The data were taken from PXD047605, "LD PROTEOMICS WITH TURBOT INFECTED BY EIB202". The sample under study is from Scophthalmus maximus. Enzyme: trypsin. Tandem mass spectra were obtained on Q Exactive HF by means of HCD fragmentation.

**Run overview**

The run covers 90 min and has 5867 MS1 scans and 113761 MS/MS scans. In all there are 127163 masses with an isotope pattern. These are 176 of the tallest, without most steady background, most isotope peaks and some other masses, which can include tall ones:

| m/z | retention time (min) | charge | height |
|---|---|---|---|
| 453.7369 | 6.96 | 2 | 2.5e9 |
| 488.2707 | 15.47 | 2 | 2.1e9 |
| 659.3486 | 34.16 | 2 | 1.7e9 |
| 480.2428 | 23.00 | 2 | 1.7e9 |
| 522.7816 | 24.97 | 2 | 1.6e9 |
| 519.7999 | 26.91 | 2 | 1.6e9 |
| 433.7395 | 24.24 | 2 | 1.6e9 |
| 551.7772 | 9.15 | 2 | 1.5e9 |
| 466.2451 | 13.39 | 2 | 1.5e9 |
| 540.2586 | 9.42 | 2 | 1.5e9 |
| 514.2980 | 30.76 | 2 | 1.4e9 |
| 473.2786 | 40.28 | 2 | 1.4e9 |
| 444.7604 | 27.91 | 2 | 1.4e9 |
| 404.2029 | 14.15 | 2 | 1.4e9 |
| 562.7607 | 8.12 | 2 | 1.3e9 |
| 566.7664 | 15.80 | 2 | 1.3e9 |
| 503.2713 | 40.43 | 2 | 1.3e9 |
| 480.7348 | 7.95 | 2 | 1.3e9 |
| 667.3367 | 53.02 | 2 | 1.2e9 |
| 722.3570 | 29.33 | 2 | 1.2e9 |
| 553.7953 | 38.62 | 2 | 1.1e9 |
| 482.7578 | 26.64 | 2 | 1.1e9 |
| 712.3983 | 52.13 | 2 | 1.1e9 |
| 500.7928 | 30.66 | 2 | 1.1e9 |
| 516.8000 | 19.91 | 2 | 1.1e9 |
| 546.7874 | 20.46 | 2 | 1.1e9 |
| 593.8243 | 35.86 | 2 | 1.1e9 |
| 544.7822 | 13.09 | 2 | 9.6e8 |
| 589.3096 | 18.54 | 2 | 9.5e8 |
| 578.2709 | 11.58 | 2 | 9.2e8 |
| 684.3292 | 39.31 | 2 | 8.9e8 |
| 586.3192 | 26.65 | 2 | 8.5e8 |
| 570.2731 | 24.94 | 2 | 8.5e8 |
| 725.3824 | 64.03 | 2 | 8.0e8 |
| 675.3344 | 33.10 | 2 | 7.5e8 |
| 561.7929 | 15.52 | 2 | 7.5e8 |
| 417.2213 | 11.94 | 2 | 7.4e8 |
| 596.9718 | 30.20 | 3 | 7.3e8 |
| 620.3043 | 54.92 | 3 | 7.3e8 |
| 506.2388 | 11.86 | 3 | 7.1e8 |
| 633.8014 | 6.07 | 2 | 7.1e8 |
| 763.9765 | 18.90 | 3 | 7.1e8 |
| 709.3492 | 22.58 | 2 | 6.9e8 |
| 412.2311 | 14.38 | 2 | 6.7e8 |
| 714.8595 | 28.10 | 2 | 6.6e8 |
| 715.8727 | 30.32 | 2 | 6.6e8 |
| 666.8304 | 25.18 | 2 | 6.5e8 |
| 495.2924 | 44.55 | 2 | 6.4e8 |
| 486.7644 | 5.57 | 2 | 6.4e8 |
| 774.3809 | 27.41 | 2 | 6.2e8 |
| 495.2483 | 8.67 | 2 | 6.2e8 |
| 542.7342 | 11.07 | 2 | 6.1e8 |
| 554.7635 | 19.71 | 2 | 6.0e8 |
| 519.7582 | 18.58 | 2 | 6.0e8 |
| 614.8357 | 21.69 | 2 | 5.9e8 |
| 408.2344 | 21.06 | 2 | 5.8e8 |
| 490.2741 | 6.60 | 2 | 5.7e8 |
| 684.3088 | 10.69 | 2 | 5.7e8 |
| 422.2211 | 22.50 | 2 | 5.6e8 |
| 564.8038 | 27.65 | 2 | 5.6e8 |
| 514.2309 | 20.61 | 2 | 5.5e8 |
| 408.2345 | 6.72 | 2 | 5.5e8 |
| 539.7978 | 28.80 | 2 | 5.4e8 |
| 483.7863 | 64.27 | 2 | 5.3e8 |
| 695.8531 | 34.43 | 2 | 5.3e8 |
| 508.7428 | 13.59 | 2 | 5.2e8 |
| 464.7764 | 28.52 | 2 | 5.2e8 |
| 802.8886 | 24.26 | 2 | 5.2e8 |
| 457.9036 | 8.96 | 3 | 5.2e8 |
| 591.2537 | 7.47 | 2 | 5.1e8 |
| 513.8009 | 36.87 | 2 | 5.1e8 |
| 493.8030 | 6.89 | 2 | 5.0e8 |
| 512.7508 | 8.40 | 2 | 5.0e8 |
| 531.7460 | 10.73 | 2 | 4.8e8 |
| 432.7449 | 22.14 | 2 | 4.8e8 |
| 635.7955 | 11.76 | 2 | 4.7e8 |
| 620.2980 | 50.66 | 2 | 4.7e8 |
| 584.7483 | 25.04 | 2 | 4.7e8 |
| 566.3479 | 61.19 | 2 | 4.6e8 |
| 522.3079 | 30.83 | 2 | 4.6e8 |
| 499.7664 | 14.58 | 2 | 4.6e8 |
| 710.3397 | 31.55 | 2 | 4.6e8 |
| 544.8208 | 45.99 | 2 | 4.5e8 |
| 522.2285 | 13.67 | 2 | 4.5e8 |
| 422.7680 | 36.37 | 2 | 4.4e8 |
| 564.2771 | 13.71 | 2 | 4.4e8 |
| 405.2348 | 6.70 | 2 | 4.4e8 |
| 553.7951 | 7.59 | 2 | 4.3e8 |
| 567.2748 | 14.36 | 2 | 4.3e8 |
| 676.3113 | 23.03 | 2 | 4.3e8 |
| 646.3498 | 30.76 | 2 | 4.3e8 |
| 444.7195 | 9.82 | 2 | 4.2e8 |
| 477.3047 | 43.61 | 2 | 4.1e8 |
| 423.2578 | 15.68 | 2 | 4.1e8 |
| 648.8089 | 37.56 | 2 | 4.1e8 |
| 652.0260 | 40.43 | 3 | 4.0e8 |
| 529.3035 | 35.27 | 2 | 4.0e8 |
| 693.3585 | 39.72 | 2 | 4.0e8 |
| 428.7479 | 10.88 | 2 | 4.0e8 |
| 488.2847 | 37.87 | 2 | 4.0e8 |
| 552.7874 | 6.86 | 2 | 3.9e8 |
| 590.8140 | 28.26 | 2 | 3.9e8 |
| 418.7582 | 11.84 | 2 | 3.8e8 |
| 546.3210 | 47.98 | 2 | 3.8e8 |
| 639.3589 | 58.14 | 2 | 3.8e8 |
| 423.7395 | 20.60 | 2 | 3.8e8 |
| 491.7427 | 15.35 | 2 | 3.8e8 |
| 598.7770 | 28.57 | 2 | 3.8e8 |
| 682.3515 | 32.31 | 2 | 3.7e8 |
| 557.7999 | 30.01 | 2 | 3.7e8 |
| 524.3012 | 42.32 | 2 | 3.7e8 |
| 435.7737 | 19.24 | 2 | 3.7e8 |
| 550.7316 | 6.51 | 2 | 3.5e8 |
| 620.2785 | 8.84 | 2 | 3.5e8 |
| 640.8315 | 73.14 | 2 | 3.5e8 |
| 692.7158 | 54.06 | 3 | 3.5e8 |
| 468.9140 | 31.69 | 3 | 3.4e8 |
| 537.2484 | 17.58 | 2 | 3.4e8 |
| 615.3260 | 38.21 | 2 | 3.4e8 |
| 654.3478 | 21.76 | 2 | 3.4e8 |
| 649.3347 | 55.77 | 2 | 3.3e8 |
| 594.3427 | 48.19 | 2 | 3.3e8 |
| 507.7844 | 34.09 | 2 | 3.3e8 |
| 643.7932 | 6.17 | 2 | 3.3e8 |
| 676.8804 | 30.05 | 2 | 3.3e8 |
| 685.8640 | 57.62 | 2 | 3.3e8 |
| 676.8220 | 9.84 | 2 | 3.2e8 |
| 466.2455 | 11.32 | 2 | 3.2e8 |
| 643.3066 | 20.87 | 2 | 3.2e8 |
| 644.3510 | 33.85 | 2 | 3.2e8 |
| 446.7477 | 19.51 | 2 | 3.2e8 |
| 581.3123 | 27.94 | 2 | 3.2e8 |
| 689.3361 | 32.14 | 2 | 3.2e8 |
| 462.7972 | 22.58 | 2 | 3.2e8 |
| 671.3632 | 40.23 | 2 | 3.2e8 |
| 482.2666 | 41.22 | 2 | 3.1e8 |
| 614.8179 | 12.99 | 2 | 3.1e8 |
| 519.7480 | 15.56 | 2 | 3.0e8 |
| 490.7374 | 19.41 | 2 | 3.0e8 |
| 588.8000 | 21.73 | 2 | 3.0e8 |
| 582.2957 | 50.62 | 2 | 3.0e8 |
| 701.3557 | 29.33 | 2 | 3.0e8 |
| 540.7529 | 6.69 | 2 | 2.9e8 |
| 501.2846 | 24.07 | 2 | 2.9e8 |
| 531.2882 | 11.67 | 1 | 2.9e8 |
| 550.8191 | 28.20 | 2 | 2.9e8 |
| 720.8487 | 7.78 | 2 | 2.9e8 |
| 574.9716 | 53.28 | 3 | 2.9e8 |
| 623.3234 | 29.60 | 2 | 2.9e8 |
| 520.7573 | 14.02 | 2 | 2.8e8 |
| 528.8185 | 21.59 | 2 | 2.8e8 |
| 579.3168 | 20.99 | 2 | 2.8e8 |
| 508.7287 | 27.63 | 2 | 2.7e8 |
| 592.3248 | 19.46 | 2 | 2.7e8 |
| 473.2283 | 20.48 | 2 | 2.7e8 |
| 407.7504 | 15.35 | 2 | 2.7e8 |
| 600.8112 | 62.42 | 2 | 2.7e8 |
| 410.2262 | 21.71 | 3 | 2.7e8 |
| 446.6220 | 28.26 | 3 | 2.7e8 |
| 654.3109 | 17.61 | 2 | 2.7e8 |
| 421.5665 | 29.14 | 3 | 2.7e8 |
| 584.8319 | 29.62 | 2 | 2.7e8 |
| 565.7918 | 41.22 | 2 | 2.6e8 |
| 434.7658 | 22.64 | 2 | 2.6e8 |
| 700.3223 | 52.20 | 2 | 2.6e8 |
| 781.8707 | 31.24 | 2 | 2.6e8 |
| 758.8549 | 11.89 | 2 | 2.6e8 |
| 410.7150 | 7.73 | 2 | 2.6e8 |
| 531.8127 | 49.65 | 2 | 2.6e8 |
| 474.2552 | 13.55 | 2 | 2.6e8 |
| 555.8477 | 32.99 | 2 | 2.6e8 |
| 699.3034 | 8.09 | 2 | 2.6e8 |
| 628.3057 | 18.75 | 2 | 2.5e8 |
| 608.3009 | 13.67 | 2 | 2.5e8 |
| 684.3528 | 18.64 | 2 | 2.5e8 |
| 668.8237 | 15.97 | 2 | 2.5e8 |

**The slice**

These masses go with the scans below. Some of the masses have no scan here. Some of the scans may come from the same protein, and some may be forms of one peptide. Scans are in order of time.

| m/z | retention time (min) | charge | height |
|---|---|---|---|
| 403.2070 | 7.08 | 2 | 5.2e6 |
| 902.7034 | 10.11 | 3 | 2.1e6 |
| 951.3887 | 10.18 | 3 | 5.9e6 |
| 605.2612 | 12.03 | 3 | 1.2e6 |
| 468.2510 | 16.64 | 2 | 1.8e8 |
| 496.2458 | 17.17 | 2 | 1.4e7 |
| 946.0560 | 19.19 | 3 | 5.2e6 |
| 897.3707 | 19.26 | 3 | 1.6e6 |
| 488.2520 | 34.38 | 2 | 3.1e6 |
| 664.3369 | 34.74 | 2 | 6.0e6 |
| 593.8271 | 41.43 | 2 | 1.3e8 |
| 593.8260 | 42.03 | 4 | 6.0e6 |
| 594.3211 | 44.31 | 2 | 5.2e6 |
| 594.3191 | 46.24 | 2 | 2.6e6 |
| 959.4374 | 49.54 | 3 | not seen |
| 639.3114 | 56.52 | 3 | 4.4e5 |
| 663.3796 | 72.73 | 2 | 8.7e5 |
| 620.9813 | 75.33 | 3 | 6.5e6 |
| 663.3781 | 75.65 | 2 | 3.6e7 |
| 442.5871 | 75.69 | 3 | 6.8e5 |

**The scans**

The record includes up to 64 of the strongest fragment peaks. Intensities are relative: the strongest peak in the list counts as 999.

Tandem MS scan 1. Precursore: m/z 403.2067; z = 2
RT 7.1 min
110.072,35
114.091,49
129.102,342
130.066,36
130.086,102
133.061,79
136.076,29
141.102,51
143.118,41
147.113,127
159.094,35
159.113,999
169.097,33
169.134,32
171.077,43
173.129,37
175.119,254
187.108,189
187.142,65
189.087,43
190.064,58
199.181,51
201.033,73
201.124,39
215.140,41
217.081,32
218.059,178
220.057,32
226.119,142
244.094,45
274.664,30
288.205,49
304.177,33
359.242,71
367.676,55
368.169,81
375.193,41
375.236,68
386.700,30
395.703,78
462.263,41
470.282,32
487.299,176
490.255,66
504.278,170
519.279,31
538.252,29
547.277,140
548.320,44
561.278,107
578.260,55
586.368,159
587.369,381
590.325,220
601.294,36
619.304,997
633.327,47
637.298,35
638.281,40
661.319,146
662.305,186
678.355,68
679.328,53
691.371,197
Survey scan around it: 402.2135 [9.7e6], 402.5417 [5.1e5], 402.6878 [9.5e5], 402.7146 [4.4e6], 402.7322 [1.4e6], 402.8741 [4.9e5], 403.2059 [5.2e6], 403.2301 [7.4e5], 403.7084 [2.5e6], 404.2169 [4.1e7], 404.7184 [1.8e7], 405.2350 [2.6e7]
Annotated peaks: {"y1": 175.119, "y2": 288.205, "y3": 375.236, "y4": 504.278, "y5": 619.304, "b2": 187.108, "y5-H2O": 601.294, "b2-H2O": 169.097, "a2": 159.113}
Peptide call: SVDESLR, probability 80%
Protein: Peroxiredoxin-2 (prdx2, A0A8D3E735), if the peptide is right

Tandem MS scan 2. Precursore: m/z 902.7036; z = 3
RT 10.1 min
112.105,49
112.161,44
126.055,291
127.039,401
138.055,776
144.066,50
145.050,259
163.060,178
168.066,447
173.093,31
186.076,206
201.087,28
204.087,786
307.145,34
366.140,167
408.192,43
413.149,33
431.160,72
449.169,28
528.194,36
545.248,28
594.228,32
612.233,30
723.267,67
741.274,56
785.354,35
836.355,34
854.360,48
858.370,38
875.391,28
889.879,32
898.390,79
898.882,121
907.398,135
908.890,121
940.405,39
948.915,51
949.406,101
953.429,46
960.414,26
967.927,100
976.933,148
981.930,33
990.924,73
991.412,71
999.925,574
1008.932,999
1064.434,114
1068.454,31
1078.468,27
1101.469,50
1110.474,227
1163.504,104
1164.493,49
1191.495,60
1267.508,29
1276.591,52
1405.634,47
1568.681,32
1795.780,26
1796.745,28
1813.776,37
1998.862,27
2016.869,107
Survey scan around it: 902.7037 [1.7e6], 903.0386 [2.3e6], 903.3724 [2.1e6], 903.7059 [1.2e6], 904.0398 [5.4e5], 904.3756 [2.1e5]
Annotated peaks: {"y2": 307.145, "y3": 408.192, "y4": 545.248, "y8": 960.414, "b2": 201.087, "b4": 449.169, "b5": 612.233, "b6": 741.274, "b7": 854.360, "b8": 953.429, "b9": 1068.454, "b4-H2O": 431.160, "b5-H2O": 594.228, "b6-H2O": 723.267, "b7-H2O": 836.355, "a2": 173.093, "HexNAc fragment": 138.055, "HexNAc fragment": 144.066, "HexNAc-2H2O": 168.066, "HexNAc-H2O": 186.076, "HexNAc": 204.087, "HexHexNAc": 366.140, "Hex2HexNAc": 528.194, "Y0^2": 907.398, "Y1^2": 1008.932, "Y2^2": 1110.474, "Y3^2": 1191.495, "Y0": 1813.776, "Y1": 2016.869}
Peptide call: EATM[+15.9949]YEIVDSN[+892.3172]HTC[+57.0215]K, probability 90%
Protein: Alpha-type protein kinase domain-containing protein (F2P81_009537, A0A6A4SZ06)

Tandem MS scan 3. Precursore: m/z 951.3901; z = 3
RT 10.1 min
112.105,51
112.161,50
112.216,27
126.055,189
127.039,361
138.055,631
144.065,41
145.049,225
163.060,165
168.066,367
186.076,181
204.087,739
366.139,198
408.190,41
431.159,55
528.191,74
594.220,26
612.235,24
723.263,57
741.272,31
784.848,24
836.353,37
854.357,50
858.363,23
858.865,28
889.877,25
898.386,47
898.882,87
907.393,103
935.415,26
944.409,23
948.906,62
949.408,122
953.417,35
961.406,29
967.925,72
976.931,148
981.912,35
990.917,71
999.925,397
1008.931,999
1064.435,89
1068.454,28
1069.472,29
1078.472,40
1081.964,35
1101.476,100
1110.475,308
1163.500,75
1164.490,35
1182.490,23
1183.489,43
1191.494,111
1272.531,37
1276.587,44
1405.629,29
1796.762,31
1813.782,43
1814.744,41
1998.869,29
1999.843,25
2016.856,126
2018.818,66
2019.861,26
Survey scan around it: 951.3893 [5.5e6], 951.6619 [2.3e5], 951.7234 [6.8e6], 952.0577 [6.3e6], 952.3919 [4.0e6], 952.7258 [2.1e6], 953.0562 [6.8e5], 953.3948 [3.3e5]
Annotated peaks: {"y3": 408.190, "b5": 612.235, "b6": 741.272, "b7": 854.357, "b8": 953.417, "b9": 1068.454, "b4-H2O": 431.159, "b5-H2O": 594.220, "b6-H2O": 723.263, "b7-H2O": 836.353, "b8-H2O": 935.415, "HexNAc fragment": 138.055, "HexNAc fragment": 144.065, "HexNAc-2H2O": 168.066, "HexNAc-H2O": 186.076, "HexNAc": 204.087, "HexHexNAc": 366.139, "Hex2HexNAc": 528.191, "Y0^2": 907.393, "Y1^2": 1008.931, "Y1+Fuc^2": 1081.964, "Y2^2": 1110.475, "Y2+Fuc^2": 1183.489, "Y3^2": 1191.494, "Y4^2": 1272.531, "Y0": 1813.782, "Y1": 2016.856}
Peptide call: EATM[+15.9949]YEIVDSN[+1038.3751]HTC[+57.0215]K, probability 90%
Protein: Alpha-type protein kinase domain-containing protein (F2P81_009537, A0A6A4SZ06)

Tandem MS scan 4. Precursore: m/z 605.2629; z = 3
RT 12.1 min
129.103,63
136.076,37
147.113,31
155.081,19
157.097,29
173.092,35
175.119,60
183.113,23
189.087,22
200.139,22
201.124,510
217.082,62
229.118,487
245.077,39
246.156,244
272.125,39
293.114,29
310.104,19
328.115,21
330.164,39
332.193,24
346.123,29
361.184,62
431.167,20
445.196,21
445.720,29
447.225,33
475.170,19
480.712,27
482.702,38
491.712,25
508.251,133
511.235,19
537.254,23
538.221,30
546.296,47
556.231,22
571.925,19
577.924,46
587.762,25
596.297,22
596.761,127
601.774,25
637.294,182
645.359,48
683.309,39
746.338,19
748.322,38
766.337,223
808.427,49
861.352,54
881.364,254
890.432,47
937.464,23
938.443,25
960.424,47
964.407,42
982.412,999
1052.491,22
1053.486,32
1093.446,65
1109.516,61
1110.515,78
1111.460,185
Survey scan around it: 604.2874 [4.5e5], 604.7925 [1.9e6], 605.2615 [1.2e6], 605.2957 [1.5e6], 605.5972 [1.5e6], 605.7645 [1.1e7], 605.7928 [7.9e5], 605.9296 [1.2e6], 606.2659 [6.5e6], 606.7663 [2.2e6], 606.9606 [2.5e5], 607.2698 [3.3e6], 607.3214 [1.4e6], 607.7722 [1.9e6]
Annotated peaks: {"y1": 147.113, "y7": 861.352, "y8": 960.424, "y8^2": 480.712, "y9^2": 537.254, "y10^2": 601.774, "y11^2": 683.309, "y1-H2O": 129.103, "y12-NH3^2": 748.322, "a2": 173.092, "immonium Y": 136.076}
Peptide call: EATM[+15.9949]YEIVDSNHTC[+57.0215]K, probability 90%
Protein: Alpha-type protein kinase domain-containing protein (F2P81_009537, A0A6A4SZ06)

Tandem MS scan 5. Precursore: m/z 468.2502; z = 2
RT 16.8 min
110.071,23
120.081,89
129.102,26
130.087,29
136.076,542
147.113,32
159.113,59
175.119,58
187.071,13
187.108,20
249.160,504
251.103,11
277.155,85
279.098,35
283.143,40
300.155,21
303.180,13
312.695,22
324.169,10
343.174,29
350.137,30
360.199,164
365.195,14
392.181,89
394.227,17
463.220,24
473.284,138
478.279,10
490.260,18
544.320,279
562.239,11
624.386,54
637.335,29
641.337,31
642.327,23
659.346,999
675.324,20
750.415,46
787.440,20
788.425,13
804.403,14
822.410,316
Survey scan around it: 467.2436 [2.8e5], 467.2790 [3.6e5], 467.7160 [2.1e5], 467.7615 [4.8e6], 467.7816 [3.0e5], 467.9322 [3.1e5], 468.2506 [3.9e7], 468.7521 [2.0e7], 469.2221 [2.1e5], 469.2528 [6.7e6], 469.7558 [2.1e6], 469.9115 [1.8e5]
Annotated peaks: {"y1": 175.119, "y2": 303.180, "y3": 360.199, "y4": 473.284, "y5": 544.320, "y6": 659.346, "y7": 822.410, "b2": 277.155, "b3": 392.181, "b4": 463.220, "y3-NH3": 343.174, "y6-H2O": 641.337, "y6-NH3": 642.327, "y7-H2O": 804.403, "a2": 249.160, "int DA": 187.071, "int YD-CO": 251.103, "int YD": 279.098, "int DAL": 300.155, "int YDA": 350.137, "immonium Y": 136.076}
Peptide call: LYDALGQR, probability 99%
Protein: Alpha-type protein kinase domain-containing protein (F2P81_009537, A0A6A4SZ06)

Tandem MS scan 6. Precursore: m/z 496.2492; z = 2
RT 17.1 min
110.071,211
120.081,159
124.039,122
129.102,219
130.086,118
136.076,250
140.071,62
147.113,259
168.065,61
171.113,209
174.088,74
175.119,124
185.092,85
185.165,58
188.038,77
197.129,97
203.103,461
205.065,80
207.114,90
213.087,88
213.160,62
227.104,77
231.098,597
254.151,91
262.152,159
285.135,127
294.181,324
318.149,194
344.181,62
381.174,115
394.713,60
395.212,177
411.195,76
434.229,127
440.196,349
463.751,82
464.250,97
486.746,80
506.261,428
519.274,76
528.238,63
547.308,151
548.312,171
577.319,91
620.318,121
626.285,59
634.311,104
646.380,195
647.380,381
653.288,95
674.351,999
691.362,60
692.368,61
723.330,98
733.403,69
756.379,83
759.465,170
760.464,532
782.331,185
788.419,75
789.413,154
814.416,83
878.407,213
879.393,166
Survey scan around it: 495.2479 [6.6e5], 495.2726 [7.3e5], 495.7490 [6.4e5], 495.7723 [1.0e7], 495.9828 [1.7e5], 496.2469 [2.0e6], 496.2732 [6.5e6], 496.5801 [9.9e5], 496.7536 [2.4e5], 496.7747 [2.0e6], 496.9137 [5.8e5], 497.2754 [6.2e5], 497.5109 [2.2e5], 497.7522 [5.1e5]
Annotated peaks: {"y1": 147.113, "y2": 294.181, "y4": 506.261, "y6": 674.351, "y7^2": 411.195, "y8": 878.407, "b2": 171.113, "b3": 318.149, "y1-H2O": 129.102, "y1-NH3": 130.086, "b3-CH4SO": 254.151, "precursor-CH4SO^2": 464.250, "int PAPD": 381.174, "immonium F": 120.081}
Peptide call: IGM[+15.9949]PAPDFK, probability 99%
Protein: Peroxiredoxin-2 (prdx2, A0A8D3E735)
Probable second peptide in the scan: TEIVITGEK, 2+, precursor 495.28. Ions: b2 231.098, b3 344.181, y5 547.308, y6 646.380, y7 759.465

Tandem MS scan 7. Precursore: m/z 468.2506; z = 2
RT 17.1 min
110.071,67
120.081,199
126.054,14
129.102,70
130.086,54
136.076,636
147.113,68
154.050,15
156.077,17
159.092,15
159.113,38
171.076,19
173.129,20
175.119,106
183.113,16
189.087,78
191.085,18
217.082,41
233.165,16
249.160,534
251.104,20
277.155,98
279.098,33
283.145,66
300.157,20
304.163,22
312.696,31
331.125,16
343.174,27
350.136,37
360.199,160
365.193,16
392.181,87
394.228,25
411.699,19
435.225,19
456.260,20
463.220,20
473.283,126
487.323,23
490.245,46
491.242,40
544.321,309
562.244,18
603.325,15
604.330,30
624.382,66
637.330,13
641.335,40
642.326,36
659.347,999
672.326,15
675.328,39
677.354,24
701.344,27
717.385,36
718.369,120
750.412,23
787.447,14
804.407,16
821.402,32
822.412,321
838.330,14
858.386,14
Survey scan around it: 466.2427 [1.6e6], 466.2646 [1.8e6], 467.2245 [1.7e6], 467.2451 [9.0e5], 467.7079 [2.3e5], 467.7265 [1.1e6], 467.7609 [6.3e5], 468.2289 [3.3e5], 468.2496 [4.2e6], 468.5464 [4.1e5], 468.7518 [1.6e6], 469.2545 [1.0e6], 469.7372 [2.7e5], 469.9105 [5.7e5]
The same precursor as scan 5 and at about the same time. The peaks in common include scan 5's b3, b4, y1, y3, y4, y5, y6 and y7.
Annotated peaks: {"y1": 175.119, "y3": 360.199, "y4": 473.283, "y5": 544.321, "y6": 659.347, "y7": 822.412, "b2": 277.155, "b3": 392.181, "b4": 463.220, "y3-NH3": 343.174, "y4-NH3": 456.260, "y6-H2O": 641.335, "y6-NH3": 642.326, "y7-H2O": 804.407, "a2": 249.160, "a4": 435.225, "int YD-CO": 251.104, "int YD": 279.098, "int DAL": 300.157, "int YDA": 350.136, "immonium Y": 136.076}
Peptide call: LYDALGQR, probability 99%
Protein: Alpha-type protein kinase domain-containing protein (F2P81_009537, A0A6A4SZ06)

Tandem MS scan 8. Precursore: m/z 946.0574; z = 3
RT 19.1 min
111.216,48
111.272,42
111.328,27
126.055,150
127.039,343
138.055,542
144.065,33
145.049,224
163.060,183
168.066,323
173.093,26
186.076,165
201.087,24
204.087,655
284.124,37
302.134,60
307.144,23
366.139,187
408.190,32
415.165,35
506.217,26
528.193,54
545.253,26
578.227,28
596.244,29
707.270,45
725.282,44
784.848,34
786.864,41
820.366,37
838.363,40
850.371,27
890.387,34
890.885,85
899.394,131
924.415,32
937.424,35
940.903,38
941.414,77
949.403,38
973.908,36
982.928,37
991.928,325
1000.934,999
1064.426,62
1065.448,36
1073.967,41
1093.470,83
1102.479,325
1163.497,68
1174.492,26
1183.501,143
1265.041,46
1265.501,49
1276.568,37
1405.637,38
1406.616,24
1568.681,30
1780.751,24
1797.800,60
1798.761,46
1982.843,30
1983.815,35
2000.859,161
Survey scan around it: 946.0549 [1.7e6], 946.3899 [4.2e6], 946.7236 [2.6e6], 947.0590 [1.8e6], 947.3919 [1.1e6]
Annotated peaks: {"y2": 307.144, "y3": 408.190, "y4": 545.253, "b2": 201.087, "b3": 302.134, "b5": 596.244, "b6": 725.282, "b7": 838.363, "b8": 937.424, "b3-H2O": 284.124, "b4-H2O": 415.165, "b5-H2O": 578.227, "b6-H2O": 707.270, "b7-H2O": 820.366, "a2": 173.093, "HexNAc fragment": 138.055, "HexNAc fragment": 144.065, "HexNAc-2H2O": 168.066, "HexNAc-H2O": 186.076, "HexNAc": 204.087, "HexHexNAc": 366.139, "Hex2HexNAc": 528.193, "Y0^2": 899.394, "Y1^2": 1000.934, "Y1+Fuc^2": 1073.967, "Y2^2": 1102.479, "Y3^2": 1183.501, "Y0": 1797.800, "Y1": 2000.859}
Peptide call: EATMYEIVDSN[+1038.3751]HTC[+57.0215]K, probability 90%
Protein: Alpha-type protein kinase domain-containing protein (F2P81_009537, A0A6A4SZ06)

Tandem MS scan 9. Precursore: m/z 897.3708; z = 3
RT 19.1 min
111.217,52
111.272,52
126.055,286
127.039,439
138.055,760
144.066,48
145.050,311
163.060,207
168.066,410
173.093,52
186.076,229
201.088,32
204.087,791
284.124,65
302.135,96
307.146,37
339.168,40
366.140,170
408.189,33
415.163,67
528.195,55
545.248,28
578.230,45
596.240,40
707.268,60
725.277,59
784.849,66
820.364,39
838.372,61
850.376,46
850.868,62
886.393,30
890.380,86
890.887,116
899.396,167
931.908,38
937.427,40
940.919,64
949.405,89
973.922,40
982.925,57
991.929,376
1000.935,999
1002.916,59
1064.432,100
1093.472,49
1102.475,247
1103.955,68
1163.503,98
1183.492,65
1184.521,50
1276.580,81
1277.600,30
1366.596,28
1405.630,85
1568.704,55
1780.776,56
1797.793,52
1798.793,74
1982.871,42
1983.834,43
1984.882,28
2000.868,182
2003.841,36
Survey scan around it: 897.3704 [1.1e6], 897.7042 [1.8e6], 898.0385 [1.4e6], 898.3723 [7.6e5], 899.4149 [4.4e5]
Annotated peaks: {"y2": 307.146, "y3": 408.189, "y4": 545.248, "b2": 201.088, "b3": 302.135, "b5": 596.240, "b6": 725.277, "b7": 838.372, "b8": 937.427, "y10-H2O": 1184.521, "b3-H2O": 284.124, "b4-H2O": 415.163, "b5-H2O": 578.230, "b6-H2O": 707.268, "b7-H2O": 820.364, "a2": 173.093, "HexNAc fragment": 138.055, "HexNAc fragment": 144.066, "HexNAc-2H2O": 168.066, "HexNAc-H2O": 186.076, "HexNAc": 204.087, "HexHexNAc": 366.140, "Hex2HexNAc": 528.195, "Y0^2": 899.396, "Y1^2": 1000.935, "Y2^2": 1102.475, "Y3^2": 1183.492, "Y0": 1797.793, "Y1": 2000.868, "Y0+i": 1798.793}
Peptide call: EATMYEIVDSN[+892.3172]HTC[+57.0215]K, probability 90%
Protein: Alpha-type protein kinase domain-containing protein (F2P81_009537, A0A6A4SZ06)

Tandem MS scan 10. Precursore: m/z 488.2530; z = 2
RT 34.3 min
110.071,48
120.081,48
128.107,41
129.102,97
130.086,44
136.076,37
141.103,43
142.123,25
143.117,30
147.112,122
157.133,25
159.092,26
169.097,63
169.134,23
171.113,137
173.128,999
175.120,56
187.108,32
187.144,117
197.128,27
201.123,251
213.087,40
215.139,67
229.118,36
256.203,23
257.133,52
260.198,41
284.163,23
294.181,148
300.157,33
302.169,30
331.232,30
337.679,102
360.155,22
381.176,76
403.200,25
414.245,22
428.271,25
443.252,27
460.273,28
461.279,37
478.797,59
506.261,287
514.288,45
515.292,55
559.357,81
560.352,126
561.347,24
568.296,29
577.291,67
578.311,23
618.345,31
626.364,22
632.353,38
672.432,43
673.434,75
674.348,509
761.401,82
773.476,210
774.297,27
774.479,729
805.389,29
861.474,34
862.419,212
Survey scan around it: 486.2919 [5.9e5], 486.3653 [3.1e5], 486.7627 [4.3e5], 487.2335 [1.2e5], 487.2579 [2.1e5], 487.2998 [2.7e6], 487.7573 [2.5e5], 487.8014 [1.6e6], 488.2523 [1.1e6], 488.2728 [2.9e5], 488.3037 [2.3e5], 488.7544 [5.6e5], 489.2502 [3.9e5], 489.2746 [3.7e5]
Relative to scan 6, the neutral mass is about 15.99 Da lighter. Shared peaks include that scan's b2, y1, y2, y4 and y6. Moved by the same mass, divided by the ion's charge: that scan's y7^2 to 403.200, y8 to 862.419.
Annotated peaks: {"y1": 147.112, "y2": 294.181, "y4": 506.261, "y5": 577.291, "y6": 674.348, "y6^2": 337.679, "y7": 805.389, "y7^2": 403.200, "y8": 862.419, "b2": 171.113, "y1-H2O": 129.102, "y1-NH3": 130.086, "a2": 143.117, "int PDF": 360.155, "int PAPD": 381.176, "immonium F": 120.081}
Peptide call: IGMPAPDFK, probability 99%
Protein: Peroxiredoxin-2 (prdx2, A0A8D3E735)
Probable second peptide in the scan: TVTLVEAIK, 2+, precursor 487.30. Ions: b2 201.123, y2 260.198, b3 302.169, y3 331.232, y4 460.273, y6 672.432, y7 773.476

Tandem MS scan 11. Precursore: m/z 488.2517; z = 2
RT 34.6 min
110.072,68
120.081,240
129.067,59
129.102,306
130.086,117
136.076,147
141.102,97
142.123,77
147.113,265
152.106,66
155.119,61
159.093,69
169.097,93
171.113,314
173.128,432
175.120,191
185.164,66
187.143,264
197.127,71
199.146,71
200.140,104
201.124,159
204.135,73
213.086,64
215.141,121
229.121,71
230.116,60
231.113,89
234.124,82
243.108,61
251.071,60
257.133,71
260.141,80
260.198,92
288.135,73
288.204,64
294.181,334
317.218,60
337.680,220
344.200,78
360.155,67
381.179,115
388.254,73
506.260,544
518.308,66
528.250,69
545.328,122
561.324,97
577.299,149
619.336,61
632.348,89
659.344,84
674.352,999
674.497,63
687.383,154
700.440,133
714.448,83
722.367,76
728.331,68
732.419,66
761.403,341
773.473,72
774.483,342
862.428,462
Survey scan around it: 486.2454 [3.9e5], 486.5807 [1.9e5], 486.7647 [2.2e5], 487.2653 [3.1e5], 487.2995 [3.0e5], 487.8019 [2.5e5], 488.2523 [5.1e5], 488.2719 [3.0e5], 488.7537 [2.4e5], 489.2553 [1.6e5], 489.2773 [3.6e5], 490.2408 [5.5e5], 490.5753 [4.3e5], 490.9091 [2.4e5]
The same precursor as scan 10 and at about the same time. Shared peaks include scan 10's b2, y1, y2, y4, y5, y6 and y6^2.
Annotated peaks: {"y1": 147.113, "y2": 294.181, "y4": 506.260, "y5": 577.299, "y6": 674.352, "y6^2": 337.680, "b2": 171.113, "y1-H2O": 129.102, "y1-NH3": 130.086, "int PDF": 360.155, "int PAPD": 381.179, "int PAPDF": 528.250, "immonium F": 120.081}
Peptide call: IGMPAPDFK, probability 99%
Protein: Peroxiredoxin-2 (prdx2, A0A8D3E735)

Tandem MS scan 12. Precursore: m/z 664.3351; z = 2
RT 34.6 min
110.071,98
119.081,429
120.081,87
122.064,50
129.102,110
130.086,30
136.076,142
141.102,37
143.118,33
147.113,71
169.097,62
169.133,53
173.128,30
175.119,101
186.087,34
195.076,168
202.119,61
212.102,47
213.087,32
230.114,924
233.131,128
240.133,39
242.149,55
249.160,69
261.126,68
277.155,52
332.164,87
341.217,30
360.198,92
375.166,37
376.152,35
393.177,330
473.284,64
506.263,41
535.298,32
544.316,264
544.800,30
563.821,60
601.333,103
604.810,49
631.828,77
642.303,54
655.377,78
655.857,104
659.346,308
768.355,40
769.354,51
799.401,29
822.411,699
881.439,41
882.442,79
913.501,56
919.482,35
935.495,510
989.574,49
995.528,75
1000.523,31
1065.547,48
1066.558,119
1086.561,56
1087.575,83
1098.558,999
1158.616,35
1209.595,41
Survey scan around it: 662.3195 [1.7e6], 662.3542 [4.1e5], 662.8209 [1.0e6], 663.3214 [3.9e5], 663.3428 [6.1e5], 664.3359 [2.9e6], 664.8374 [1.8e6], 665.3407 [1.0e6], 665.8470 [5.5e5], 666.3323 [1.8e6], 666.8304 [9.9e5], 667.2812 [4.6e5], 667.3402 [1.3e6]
Against scan 7, this peptide measures about 392.17 Da heavier. The peaks in common include that scan's y1, y3, y4, y5, y6 and y7.
Annotated peaks: {"y1": 175.119, "y3": 360.198, "y4": 473.284, "y5": 544.316, "y6": 659.346, "y7": 822.411, "y8": 935.495, "y9": 1098.558, "b2": 230.114, "b3": 393.177, "b4": 506.263, "y10-NH3": 1209.595, "y10-H2O^2": 604.810, "b2-H2O": 212.102, "b2-NH3": 213.087, "b3-H2O": 375.166, "b3-NH3": 376.152, "a2": 202.119, "int GQ": 186.087, "int ALG": 242.149, "int YL-CO": 249.160, "int YL": 277.155, "immonium Y": 136.076}
Peptide call: TQYLYDALGQR, probability 99%
Protein: Alpha-type protein kinase domain-containing protein (F2P81_009537, A0A6A4SZ06)

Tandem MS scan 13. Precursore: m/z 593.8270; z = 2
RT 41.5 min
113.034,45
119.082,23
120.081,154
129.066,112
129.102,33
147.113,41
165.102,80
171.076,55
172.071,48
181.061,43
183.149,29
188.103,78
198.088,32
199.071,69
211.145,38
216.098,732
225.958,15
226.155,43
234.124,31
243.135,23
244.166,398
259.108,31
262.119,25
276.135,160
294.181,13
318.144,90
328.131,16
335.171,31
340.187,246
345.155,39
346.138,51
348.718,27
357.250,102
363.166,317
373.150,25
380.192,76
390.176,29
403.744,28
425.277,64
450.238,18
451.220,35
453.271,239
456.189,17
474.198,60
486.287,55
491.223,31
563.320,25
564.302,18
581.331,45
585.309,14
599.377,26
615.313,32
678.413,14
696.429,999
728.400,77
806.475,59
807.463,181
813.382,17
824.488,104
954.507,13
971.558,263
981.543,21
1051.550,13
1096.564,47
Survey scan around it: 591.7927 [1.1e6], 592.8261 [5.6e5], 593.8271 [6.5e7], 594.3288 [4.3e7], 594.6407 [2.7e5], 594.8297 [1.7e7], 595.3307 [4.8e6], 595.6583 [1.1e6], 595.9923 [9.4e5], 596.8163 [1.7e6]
Annotated peaks: {"y1": 147.113, "y2": 244.166, "y3": 357.250, "y4": 486.287, "y5": 599.377, "y6": 696.429, "y6^2": 348.718, "y7": 824.488, "y8": 971.558, "b2": 216.098, "b3": 363.166, "b4": 491.223, "y1-H2O": 129.102, "y2-H2O": 226.155, "y6-H2O": 678.413, "y7-H2O": 806.475, "y7-NH3": 807.463, "y7-H2O^2": 403.744, "b2-H2O": 198.088, "b2-NH3": 199.071, "b3-H2O": 345.155, "b3-NH3": 346.138, "b4-NH3": 474.198, "b7-NH3": 813.382, "a2": 188.103, "a3": 335.171, "precursor-NH3^2": 585.309, "int PL-CO": 183.149, "int PL": 211.145, "int NF-CO": 234.124, "int LE": 243.135, "int NF": 262.119, "int FQ": 276.135, "int PLE": 340.187, "int NFQ": 390.176, "int PLEI": 453.271, "immonium F": 120.081}
Peptide call: TNFQPLEIPK, probability 99%
Protein: Alpha-type protein kinase domain-containing protein (F2P81_009537, A0A6A4SZ06)

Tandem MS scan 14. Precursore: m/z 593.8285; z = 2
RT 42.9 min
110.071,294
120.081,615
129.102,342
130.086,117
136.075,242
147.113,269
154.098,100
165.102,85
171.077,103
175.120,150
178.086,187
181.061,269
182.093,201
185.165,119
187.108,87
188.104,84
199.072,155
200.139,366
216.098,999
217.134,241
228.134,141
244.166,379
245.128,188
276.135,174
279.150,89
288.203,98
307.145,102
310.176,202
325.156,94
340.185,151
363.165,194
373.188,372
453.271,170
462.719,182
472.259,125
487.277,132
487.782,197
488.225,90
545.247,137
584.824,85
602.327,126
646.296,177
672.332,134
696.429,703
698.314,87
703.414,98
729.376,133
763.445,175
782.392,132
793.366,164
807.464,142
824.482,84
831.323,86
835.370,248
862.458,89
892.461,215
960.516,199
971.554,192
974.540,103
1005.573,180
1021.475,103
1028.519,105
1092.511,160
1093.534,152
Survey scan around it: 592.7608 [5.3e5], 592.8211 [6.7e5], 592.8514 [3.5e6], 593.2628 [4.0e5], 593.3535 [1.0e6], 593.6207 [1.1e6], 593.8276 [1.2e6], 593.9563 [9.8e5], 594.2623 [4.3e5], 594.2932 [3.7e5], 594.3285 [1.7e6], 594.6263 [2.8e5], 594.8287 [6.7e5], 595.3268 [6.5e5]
Same precursor as scan 13. Recurring here: that scan's b2, b3, y1, y2, y6, y7 and y8.
Annotated peaks: {"y1": 147.113, "y2": 244.166, "y6": 696.429, "y7": 824.482, "y8": 971.554, "b2": 216.098, "b3": 363.165, "y1-H2O": 129.102, "y1-NH3": 130.086, "y7-NH3": 807.464, "b2-NH3": 199.072, "a2": 188.104, "precursor-H2O^2": 584.824, "int PLE": 340.185, "int FQP": 373.188, "int PLEI": 453.271, "immonium F": 120.081}
Peptide call: TNFQPLEIPK, probability 99%
Protein: Alpha-type protein kinase domain-containing protein (F2P81_009537, A0A6A4SZ06)

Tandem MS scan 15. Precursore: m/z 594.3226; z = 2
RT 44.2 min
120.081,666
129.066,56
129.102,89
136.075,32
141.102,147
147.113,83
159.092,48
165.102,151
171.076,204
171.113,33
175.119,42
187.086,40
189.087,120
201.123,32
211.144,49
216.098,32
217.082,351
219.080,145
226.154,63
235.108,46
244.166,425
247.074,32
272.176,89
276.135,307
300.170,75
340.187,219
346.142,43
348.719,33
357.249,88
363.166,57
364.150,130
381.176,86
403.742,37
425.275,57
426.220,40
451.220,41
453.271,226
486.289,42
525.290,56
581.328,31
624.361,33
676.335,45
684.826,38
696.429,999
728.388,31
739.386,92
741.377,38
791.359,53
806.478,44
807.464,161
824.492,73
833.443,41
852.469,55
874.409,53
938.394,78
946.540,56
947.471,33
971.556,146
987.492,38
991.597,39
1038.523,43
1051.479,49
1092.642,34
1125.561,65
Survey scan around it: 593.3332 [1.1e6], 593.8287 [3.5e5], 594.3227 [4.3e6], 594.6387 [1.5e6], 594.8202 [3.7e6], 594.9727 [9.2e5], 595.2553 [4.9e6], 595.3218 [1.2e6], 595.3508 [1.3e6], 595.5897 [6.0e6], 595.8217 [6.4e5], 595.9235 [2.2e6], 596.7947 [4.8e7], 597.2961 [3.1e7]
Compared with scan 14, this peptide measures about 0.99 Da heavier. The peaks in common include that scan's y1, y2, y6, y7 and y8. Moved by the same mass: that scan's b2 to 217.082, b3 to 364.150.
Annotated peaks: {"y1": 147.113, "y2": 244.166, "y3": 357.249, "y4": 486.289, "y6": 696.429, "y6^2": 348.719, "y7": 824.492, "y8": 971.556, "b2": 217.082, "b3": 364.150, "y1-H2O": 129.102, "y2-H2O": 226.154, "y7-H2O": 806.478, "y7-NH3": 807.464, "y7-H2O^2": 403.742, "b3-H2O": 346.142, "a2": 189.087, "int PL": 211.144, "int FQ": 276.135, "int PLE": 340.187, "int PLEI": 453.271, "immonium F": 120.081}
Peptide call: TN[+0.9840]FQPLEIPK, probability 98%
Protein: Alpha-type protein kinase domain-containing protein (F2P81_009537, A0A6A4SZ06)

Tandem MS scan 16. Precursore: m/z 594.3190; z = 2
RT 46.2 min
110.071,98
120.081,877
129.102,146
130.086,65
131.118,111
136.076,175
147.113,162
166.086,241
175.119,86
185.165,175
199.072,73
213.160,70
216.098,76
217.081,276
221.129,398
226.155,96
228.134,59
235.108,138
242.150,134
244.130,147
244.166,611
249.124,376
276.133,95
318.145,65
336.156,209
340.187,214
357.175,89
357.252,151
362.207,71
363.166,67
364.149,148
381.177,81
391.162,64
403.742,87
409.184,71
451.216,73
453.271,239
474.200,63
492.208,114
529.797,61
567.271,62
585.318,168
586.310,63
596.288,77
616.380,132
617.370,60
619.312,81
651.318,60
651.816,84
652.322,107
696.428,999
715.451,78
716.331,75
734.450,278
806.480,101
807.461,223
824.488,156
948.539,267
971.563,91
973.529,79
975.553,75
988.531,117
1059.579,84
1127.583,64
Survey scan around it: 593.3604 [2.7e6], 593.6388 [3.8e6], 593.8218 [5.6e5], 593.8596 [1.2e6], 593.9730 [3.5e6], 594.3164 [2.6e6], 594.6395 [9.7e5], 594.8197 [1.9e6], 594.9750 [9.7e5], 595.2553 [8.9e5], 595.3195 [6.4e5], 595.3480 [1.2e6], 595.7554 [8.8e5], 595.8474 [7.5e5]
The same precursor as scan 15, but 2 min later. The peaks in common include that scan's b2, b3, y1, y2, y3, y6, y7 and y8.
Annotated peaks: {"y1": 147.113, "y2": 244.166, "y3": 357.252, "y6": 696.428, "y7": 824.488, "y8": 971.563, "b2": 217.081, "b3": 364.149, "b4": 492.208, "y1-H2O": 129.102, "y1-NH3": 130.086, "y2-H2O": 226.155, "y7-H2O": 806.480, "y7-NH3": 807.461, "y7-H2O^2": 403.742, "b2-H2O": 199.072, "b4-H2O": 474.200, "a3": 336.156, "precursor-H2O^2": 585.318, "int FQ": 276.133, "int PLE": 340.187, "int N[+0.9840]FQ": 391.162, "int PLEI": 453.271, "immonium F": 120.081}
Peptide call: TN[+0.9840]FQPLEIPK, probability 98%
Protein: Alpha-type protein kinase domain-containing protein (F2P81_009537, A0A6A4SZ06)

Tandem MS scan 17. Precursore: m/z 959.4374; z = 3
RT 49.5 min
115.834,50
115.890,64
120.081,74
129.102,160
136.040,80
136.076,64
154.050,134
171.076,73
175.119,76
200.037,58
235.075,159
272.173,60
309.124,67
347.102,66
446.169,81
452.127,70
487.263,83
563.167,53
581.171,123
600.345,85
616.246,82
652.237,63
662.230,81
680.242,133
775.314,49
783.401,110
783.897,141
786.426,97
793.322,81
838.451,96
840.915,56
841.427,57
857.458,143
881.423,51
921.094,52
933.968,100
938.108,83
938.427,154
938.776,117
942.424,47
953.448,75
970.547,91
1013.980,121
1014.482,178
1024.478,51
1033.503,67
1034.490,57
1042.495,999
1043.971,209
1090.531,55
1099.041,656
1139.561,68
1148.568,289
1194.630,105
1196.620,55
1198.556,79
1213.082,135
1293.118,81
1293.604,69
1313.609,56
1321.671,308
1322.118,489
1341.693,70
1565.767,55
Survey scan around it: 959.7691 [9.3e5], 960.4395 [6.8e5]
Annotated peaks: {"y1": 175.119, "y2": 272.173, "y4": 487.263, "y5": 600.345, "y6": 786.426, "y7": 857.458, "y8": 970.547, "y10": 1194.630, "y11": 1341.693, "y13^2": 783.401, "y14^2": 840.915, "y16^2": 933.968, "y17^2": 1013.980, "y18^2": 1042.495, "y19^2": 1099.041, "y20^2": 1148.568, "y21^2": 1213.082, "y22^2": 1293.118, "b2": 235.075, "b4": 452.127, "b5": 581.171, "b6": 680.242, "b7": 793.322, "y18-H2O^2": 1033.503, "y19-NH3^2": 1090.531, "y20-H2O^2": 1139.561, "b2-CH4SO": 171.076, "b5-H2O": 563.167, "b6-H2O": 662.230, "b7-H2O": 775.314, "precursor-CH4SO^3": 938.108, "precursor-H2O^3": 953.448, "int GC[+57.0215]E": 347.102, "int GC[+57.0215]EV": 446.169, "immonium F": 120.081, "y13^2+i": 783.897, "y17^2+i": 1014.482}
Peptide call: SM[+15.9949]GC[+57.0215]EVIGC[+57.0215]SVDSHFSHLAWINTPR, probability 99%
Protein: Peroxiredoxin-2 (prdx2, A0A8D3E735)

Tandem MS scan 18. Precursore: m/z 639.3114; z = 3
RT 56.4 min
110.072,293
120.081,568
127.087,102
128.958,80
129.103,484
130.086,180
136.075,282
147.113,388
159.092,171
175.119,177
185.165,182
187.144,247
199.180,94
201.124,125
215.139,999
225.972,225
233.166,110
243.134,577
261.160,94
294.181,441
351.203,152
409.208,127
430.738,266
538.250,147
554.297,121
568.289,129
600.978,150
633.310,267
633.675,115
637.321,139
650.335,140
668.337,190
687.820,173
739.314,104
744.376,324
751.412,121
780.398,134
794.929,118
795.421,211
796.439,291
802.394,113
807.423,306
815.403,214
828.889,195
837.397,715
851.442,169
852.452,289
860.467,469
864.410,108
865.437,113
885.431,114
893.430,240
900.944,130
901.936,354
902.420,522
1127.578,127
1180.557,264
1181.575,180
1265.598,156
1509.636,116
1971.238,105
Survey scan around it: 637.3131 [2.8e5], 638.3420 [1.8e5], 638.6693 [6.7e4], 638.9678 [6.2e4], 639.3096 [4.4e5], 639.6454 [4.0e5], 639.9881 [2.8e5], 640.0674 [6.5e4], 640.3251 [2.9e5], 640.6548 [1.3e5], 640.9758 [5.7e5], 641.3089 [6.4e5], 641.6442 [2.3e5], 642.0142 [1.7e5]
Annotated peaks: nothing assigned
Peptide call: no reliable match

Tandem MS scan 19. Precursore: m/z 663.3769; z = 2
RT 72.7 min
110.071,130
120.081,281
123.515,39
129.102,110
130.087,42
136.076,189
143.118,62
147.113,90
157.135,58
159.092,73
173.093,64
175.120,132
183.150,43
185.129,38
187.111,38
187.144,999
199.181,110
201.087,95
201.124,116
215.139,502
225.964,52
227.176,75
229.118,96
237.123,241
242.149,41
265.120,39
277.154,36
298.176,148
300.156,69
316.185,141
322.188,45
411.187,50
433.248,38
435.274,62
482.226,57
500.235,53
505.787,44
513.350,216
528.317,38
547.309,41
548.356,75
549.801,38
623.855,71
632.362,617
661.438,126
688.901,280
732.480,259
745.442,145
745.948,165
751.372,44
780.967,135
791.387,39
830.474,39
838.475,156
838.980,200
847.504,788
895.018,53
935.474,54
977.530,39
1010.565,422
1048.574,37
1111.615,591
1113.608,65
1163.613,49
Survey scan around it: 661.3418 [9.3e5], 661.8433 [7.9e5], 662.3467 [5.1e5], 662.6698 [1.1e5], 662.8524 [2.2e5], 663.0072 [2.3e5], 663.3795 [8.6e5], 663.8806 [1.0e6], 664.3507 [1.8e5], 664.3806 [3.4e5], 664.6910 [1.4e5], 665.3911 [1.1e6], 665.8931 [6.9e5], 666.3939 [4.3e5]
Annotated peaks: {"y1": 175.120, "y2": 322.188, "y3": 435.274, "y4": 548.356, "y5": 661.438, "y6": 732.480, "y7": 847.504, "y8": 1010.565, "y8^2": 505.787, "y9": 1111.615, "b2": 215.139, "b3": 316.185, "y7-NH3": 830.474, "y9-H2O^2": 547.309, "b3-H2O": 298.176, "a2": 187.144, "int AL-CO": 157.135, "int AL": 185.129, "int LL-CO": 199.181, "int LL": 227.176, "int TY-CO": 237.123, "int TY": 265.120, "int DAL": 300.156, "immonium F": 120.081, "immonium Y": 136.076}
Peptide call: TLTYDALLLFR, probability 99%
Protein: Alpha-type protein kinase domain-containing protein (F2P81_009537, A0A6A4SZ06)

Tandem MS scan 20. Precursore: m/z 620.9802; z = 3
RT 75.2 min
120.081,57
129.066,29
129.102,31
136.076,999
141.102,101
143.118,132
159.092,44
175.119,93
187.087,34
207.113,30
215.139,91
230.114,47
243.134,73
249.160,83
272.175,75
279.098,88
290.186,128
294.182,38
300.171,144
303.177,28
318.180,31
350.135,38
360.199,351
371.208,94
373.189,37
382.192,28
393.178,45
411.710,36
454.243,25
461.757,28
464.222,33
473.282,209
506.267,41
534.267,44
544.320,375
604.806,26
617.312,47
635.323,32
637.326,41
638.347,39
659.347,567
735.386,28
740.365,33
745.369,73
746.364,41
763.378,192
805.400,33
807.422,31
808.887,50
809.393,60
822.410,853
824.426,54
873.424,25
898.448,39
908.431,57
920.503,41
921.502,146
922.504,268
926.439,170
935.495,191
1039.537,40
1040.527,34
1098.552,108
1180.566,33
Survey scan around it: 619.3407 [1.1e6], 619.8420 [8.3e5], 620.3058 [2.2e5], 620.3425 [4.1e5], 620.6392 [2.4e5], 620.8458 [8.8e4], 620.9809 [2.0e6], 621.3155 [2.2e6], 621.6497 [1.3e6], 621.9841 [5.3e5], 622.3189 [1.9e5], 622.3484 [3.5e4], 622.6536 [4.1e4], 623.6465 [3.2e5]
Compared with scan 12, the neutral mass is about 533.26 Da heavier. The peaks in common include scan 12's y1, y3, y4, y5, y6, y7, y8 and y9. Shifted by that mass: that scan's b2 to 763.378 (b6 here), b3 to 926.439 (b7 here).
Annotated peaks: {"y1": 175.119, "y2": 303.177, "y3": 360.199, "y4": 473.282, "y5": 544.320, "y6": 659.347, "y7": 822.410, "y7^2": 411.710, "y8": 935.495, "y9": 1098.552, "b2": 300.171, "b3": 371.208, "b4": 534.267, "b5": 635.323, "b6": 763.378, "b7": 926.439, "y10-H2O^2": 604.806, "b5-H2O": 617.312, "b6-H2O": 745.369, "b7-H2O": 908.431, "a2": 272.175, "a6": 735.386, "a7": 898.448, "int TQ": 230.114, "int YD": 279.098, "int YDA": 350.135, "int YTQ": 393.178, "immonium Y": 136.076, "immonium W": 159.092}
Peptide call: LWAYTQYLYDALGQR, probability 99%
Protein: Alpha-type protein kinase domain-containing protein (F2P81_009537, A0A6A4SZ06)

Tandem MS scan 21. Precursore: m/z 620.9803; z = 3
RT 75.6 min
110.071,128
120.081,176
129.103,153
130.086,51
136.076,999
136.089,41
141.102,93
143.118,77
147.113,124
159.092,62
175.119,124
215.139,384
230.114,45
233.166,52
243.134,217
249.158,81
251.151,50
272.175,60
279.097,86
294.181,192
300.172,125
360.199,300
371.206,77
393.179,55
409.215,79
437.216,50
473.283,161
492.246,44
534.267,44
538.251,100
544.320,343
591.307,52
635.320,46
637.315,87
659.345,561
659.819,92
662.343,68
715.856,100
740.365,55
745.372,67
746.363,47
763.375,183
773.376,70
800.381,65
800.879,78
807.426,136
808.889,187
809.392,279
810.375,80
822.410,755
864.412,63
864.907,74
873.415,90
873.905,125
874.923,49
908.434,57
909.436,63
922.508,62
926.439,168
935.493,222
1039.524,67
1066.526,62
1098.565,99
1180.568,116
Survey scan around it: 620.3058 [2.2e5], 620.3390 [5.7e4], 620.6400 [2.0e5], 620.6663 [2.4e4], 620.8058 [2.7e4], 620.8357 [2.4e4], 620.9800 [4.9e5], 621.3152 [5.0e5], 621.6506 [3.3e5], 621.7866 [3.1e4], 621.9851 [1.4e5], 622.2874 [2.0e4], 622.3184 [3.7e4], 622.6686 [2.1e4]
The same precursor as scan 20 and at about the same time. Shared peaks include scan 20's y1, y3, y4, y5, y6, y7, y8 and y9.
Annotated peaks: {"y1": 175.119, "y3": 360.199, "y4": 473.283, "y5": 544.320, "y6": 659.345, "y7": 822.410, "y8": 935.493, "y9": 1098.565, "b2": 300.172, "b3": 371.206, "b4": 534.267, "b5": 635.320, "b6": 763.375, "b7": 926.439, "b8": 1039.524, "b6-H2O": 745.372, "b7-H2O": 908.434, "a2": 272.175, "int TQ": 230.114, "int YD": 279.097, "int YTQ": 393.179, "immonium Y": 136.076, "immonium W": 159.092, "b7-H2O+i": 909.436}
Peptide call: LWAYTQYLYDALGQR, probability 99%
Protein: Alpha-type protein kinase domain-containing protein (F2P81_009537, A0A6A4SZ06)
Probable second peptide in the scan: LEADLHNMQGLVEDFK, 3+, precursor 620.31. Ions: y1 147.113, b2 243.134, y2 294.181, y4 538.251, y5 637.315, y7 807.426, y9 1066.526, y10 1180.568

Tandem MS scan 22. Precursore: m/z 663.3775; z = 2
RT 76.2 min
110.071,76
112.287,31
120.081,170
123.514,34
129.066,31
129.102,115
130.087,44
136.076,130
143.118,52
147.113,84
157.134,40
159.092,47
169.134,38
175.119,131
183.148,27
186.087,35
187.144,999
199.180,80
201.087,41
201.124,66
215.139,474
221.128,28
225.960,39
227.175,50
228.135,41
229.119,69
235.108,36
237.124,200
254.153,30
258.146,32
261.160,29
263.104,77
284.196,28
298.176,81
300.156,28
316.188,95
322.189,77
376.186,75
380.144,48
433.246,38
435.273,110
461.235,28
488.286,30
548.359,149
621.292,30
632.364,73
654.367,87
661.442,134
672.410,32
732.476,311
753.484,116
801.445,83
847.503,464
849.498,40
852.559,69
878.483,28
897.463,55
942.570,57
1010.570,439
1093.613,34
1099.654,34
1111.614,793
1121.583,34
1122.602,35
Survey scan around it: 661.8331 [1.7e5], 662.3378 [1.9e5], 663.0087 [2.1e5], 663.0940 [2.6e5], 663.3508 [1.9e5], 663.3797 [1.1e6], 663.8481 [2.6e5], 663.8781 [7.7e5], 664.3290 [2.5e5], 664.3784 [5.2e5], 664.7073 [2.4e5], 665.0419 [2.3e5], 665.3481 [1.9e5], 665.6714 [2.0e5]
Same precursor as scan 19, but 4 min later. Recurring here: that scan's y2, y3, y4, y5, y6, y7, y8 and y9.
Annotated peaks: {"y1": 175.119, "y2": 322.189, "y3": 435.273, "y4": 548.359, "y5": 661.442, "y6": 732.476, "y7": 847.503, "y8": 1010.570, "y9": 1111.614, "b2": 215.139, "b3": 316.188, "y9-H2O": 1093.613, "b3-H2O": 298.176, "b4-H2O": 461.235, "a2": 187.144, "precursor-H2O^2": 654.367, "int LL-CO": 199.180, "int LL": 227.175, "int LF": 261.160, "int DAL": 300.156, "int TYD": 380.144, "immonium F": 120.081, "immonium Y": 136.076}
Peptide call: TLTYDALLLFR, probability 99%
Protein: Alpha-type protein kinase domain-containing protein (F2P81_009537, A0A6A4SZ06)

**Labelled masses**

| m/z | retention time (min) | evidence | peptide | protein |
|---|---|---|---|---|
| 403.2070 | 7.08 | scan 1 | SVDESLR (uncertain) | prdx2, if the peptide is right |
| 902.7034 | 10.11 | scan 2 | EATM[+15.9949]YEIVDSN[+892.3172]HTC[+57.0215]K | Alpha-type protein kinase domain-containing protein (A0A6A4SZ06) |
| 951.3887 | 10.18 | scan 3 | EATM[+15.9949]YEIVDSN[+1038.3751]HTC[+57.0215]K | Alpha-type protein kinase domain-containing protein (A0A6A4SZ06) |
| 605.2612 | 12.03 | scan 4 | EATM[+15.9949]YEIVDSNHTC[+57.0215]K | Alpha-type protein kinase domain-containing protein (A0A6A4SZ06) |
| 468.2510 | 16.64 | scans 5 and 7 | LYDALGQR | Alpha-type protein kinase domain-containing protein (A0A6A4SZ06) |
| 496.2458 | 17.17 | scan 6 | IGM[+15.9949]PAPDFK | prdx2 |
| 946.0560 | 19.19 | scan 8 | EATMYEIVDSN[+1038.3751]HTC[+57.0215]K | Alpha-type protein kinase domain-containing protein (A0A6A4SZ06) |
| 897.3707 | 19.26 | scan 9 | EATMYEIVDSN[+892.3172]HTC[+57.0215]K | Alpha-type protein kinase domain-containing protein (A0A6A4SZ06) |
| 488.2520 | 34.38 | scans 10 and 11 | IGMPAPDFK | prdx2 |
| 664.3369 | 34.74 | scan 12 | TQYLYDALGQR | Alpha-type protein kinase domain-containing protein (A0A6A4SZ06) |
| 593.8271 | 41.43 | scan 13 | TNFQPLEIPK | Alpha-type protein kinase domain-containing protein (A0A6A4SZ06) |
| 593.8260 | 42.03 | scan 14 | TNFQPLEIPK | Alpha-type protein kinase domain-containing protein (A0A6A4SZ06) |
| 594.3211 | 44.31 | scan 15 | TN[+0.9840]FQPLEIPK | Alpha-type protein kinase domain-containing protein (A0A6A4SZ06) |
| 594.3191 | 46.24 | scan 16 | TN[+0.9840]FQPLEIPK | Alpha-type protein kinase domain-containing protein (A0A6A4SZ06) |
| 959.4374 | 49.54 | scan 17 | SM[+15.9949]GC[+57.0215]EVIGC[+57.0215]SVDSHFSHLAWINTPR | prdx2 |
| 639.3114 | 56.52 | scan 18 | not assigned | - |
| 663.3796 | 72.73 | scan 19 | TLTYDALLLFR | Alpha-type protein kinase domain-containing protein (A0A6A4SZ06) |
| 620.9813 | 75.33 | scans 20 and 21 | LWAYTQYLYDALGQR | Alpha-type protein kinase domain-containing protein (A0A6A4SZ06) |
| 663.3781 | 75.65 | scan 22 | TLTYDALLLFR | Alpha-type protein kinase domain-containing protein (A0A6A4SZ06) |
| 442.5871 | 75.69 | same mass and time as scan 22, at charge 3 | TLTYDALLLFR | Alpha-type protein kinase domain-containing protein (A0A6A4SZ06) |

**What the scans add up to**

- Scans 2, 3, 4, 5, 7, 8, 9, 12, 13, 14, 15, 16, 19, 20, 21 and 22: 6 peptides of Alpha-type protein kinase domain-containing protein (F2P81_009537, A0A6A4SZ06). These scans cover residues 1019-1033, 1046-1071 and 1077-1086 of its 1192 residues.
- Scans 6, 10, 11 and 17: 2 peptides of Peroxiredoxin-2 (prdx2, A0A8D3E735). These scans cover residues 97-105 and 156-180 of its 286 residues. Scan 1 may belong here too.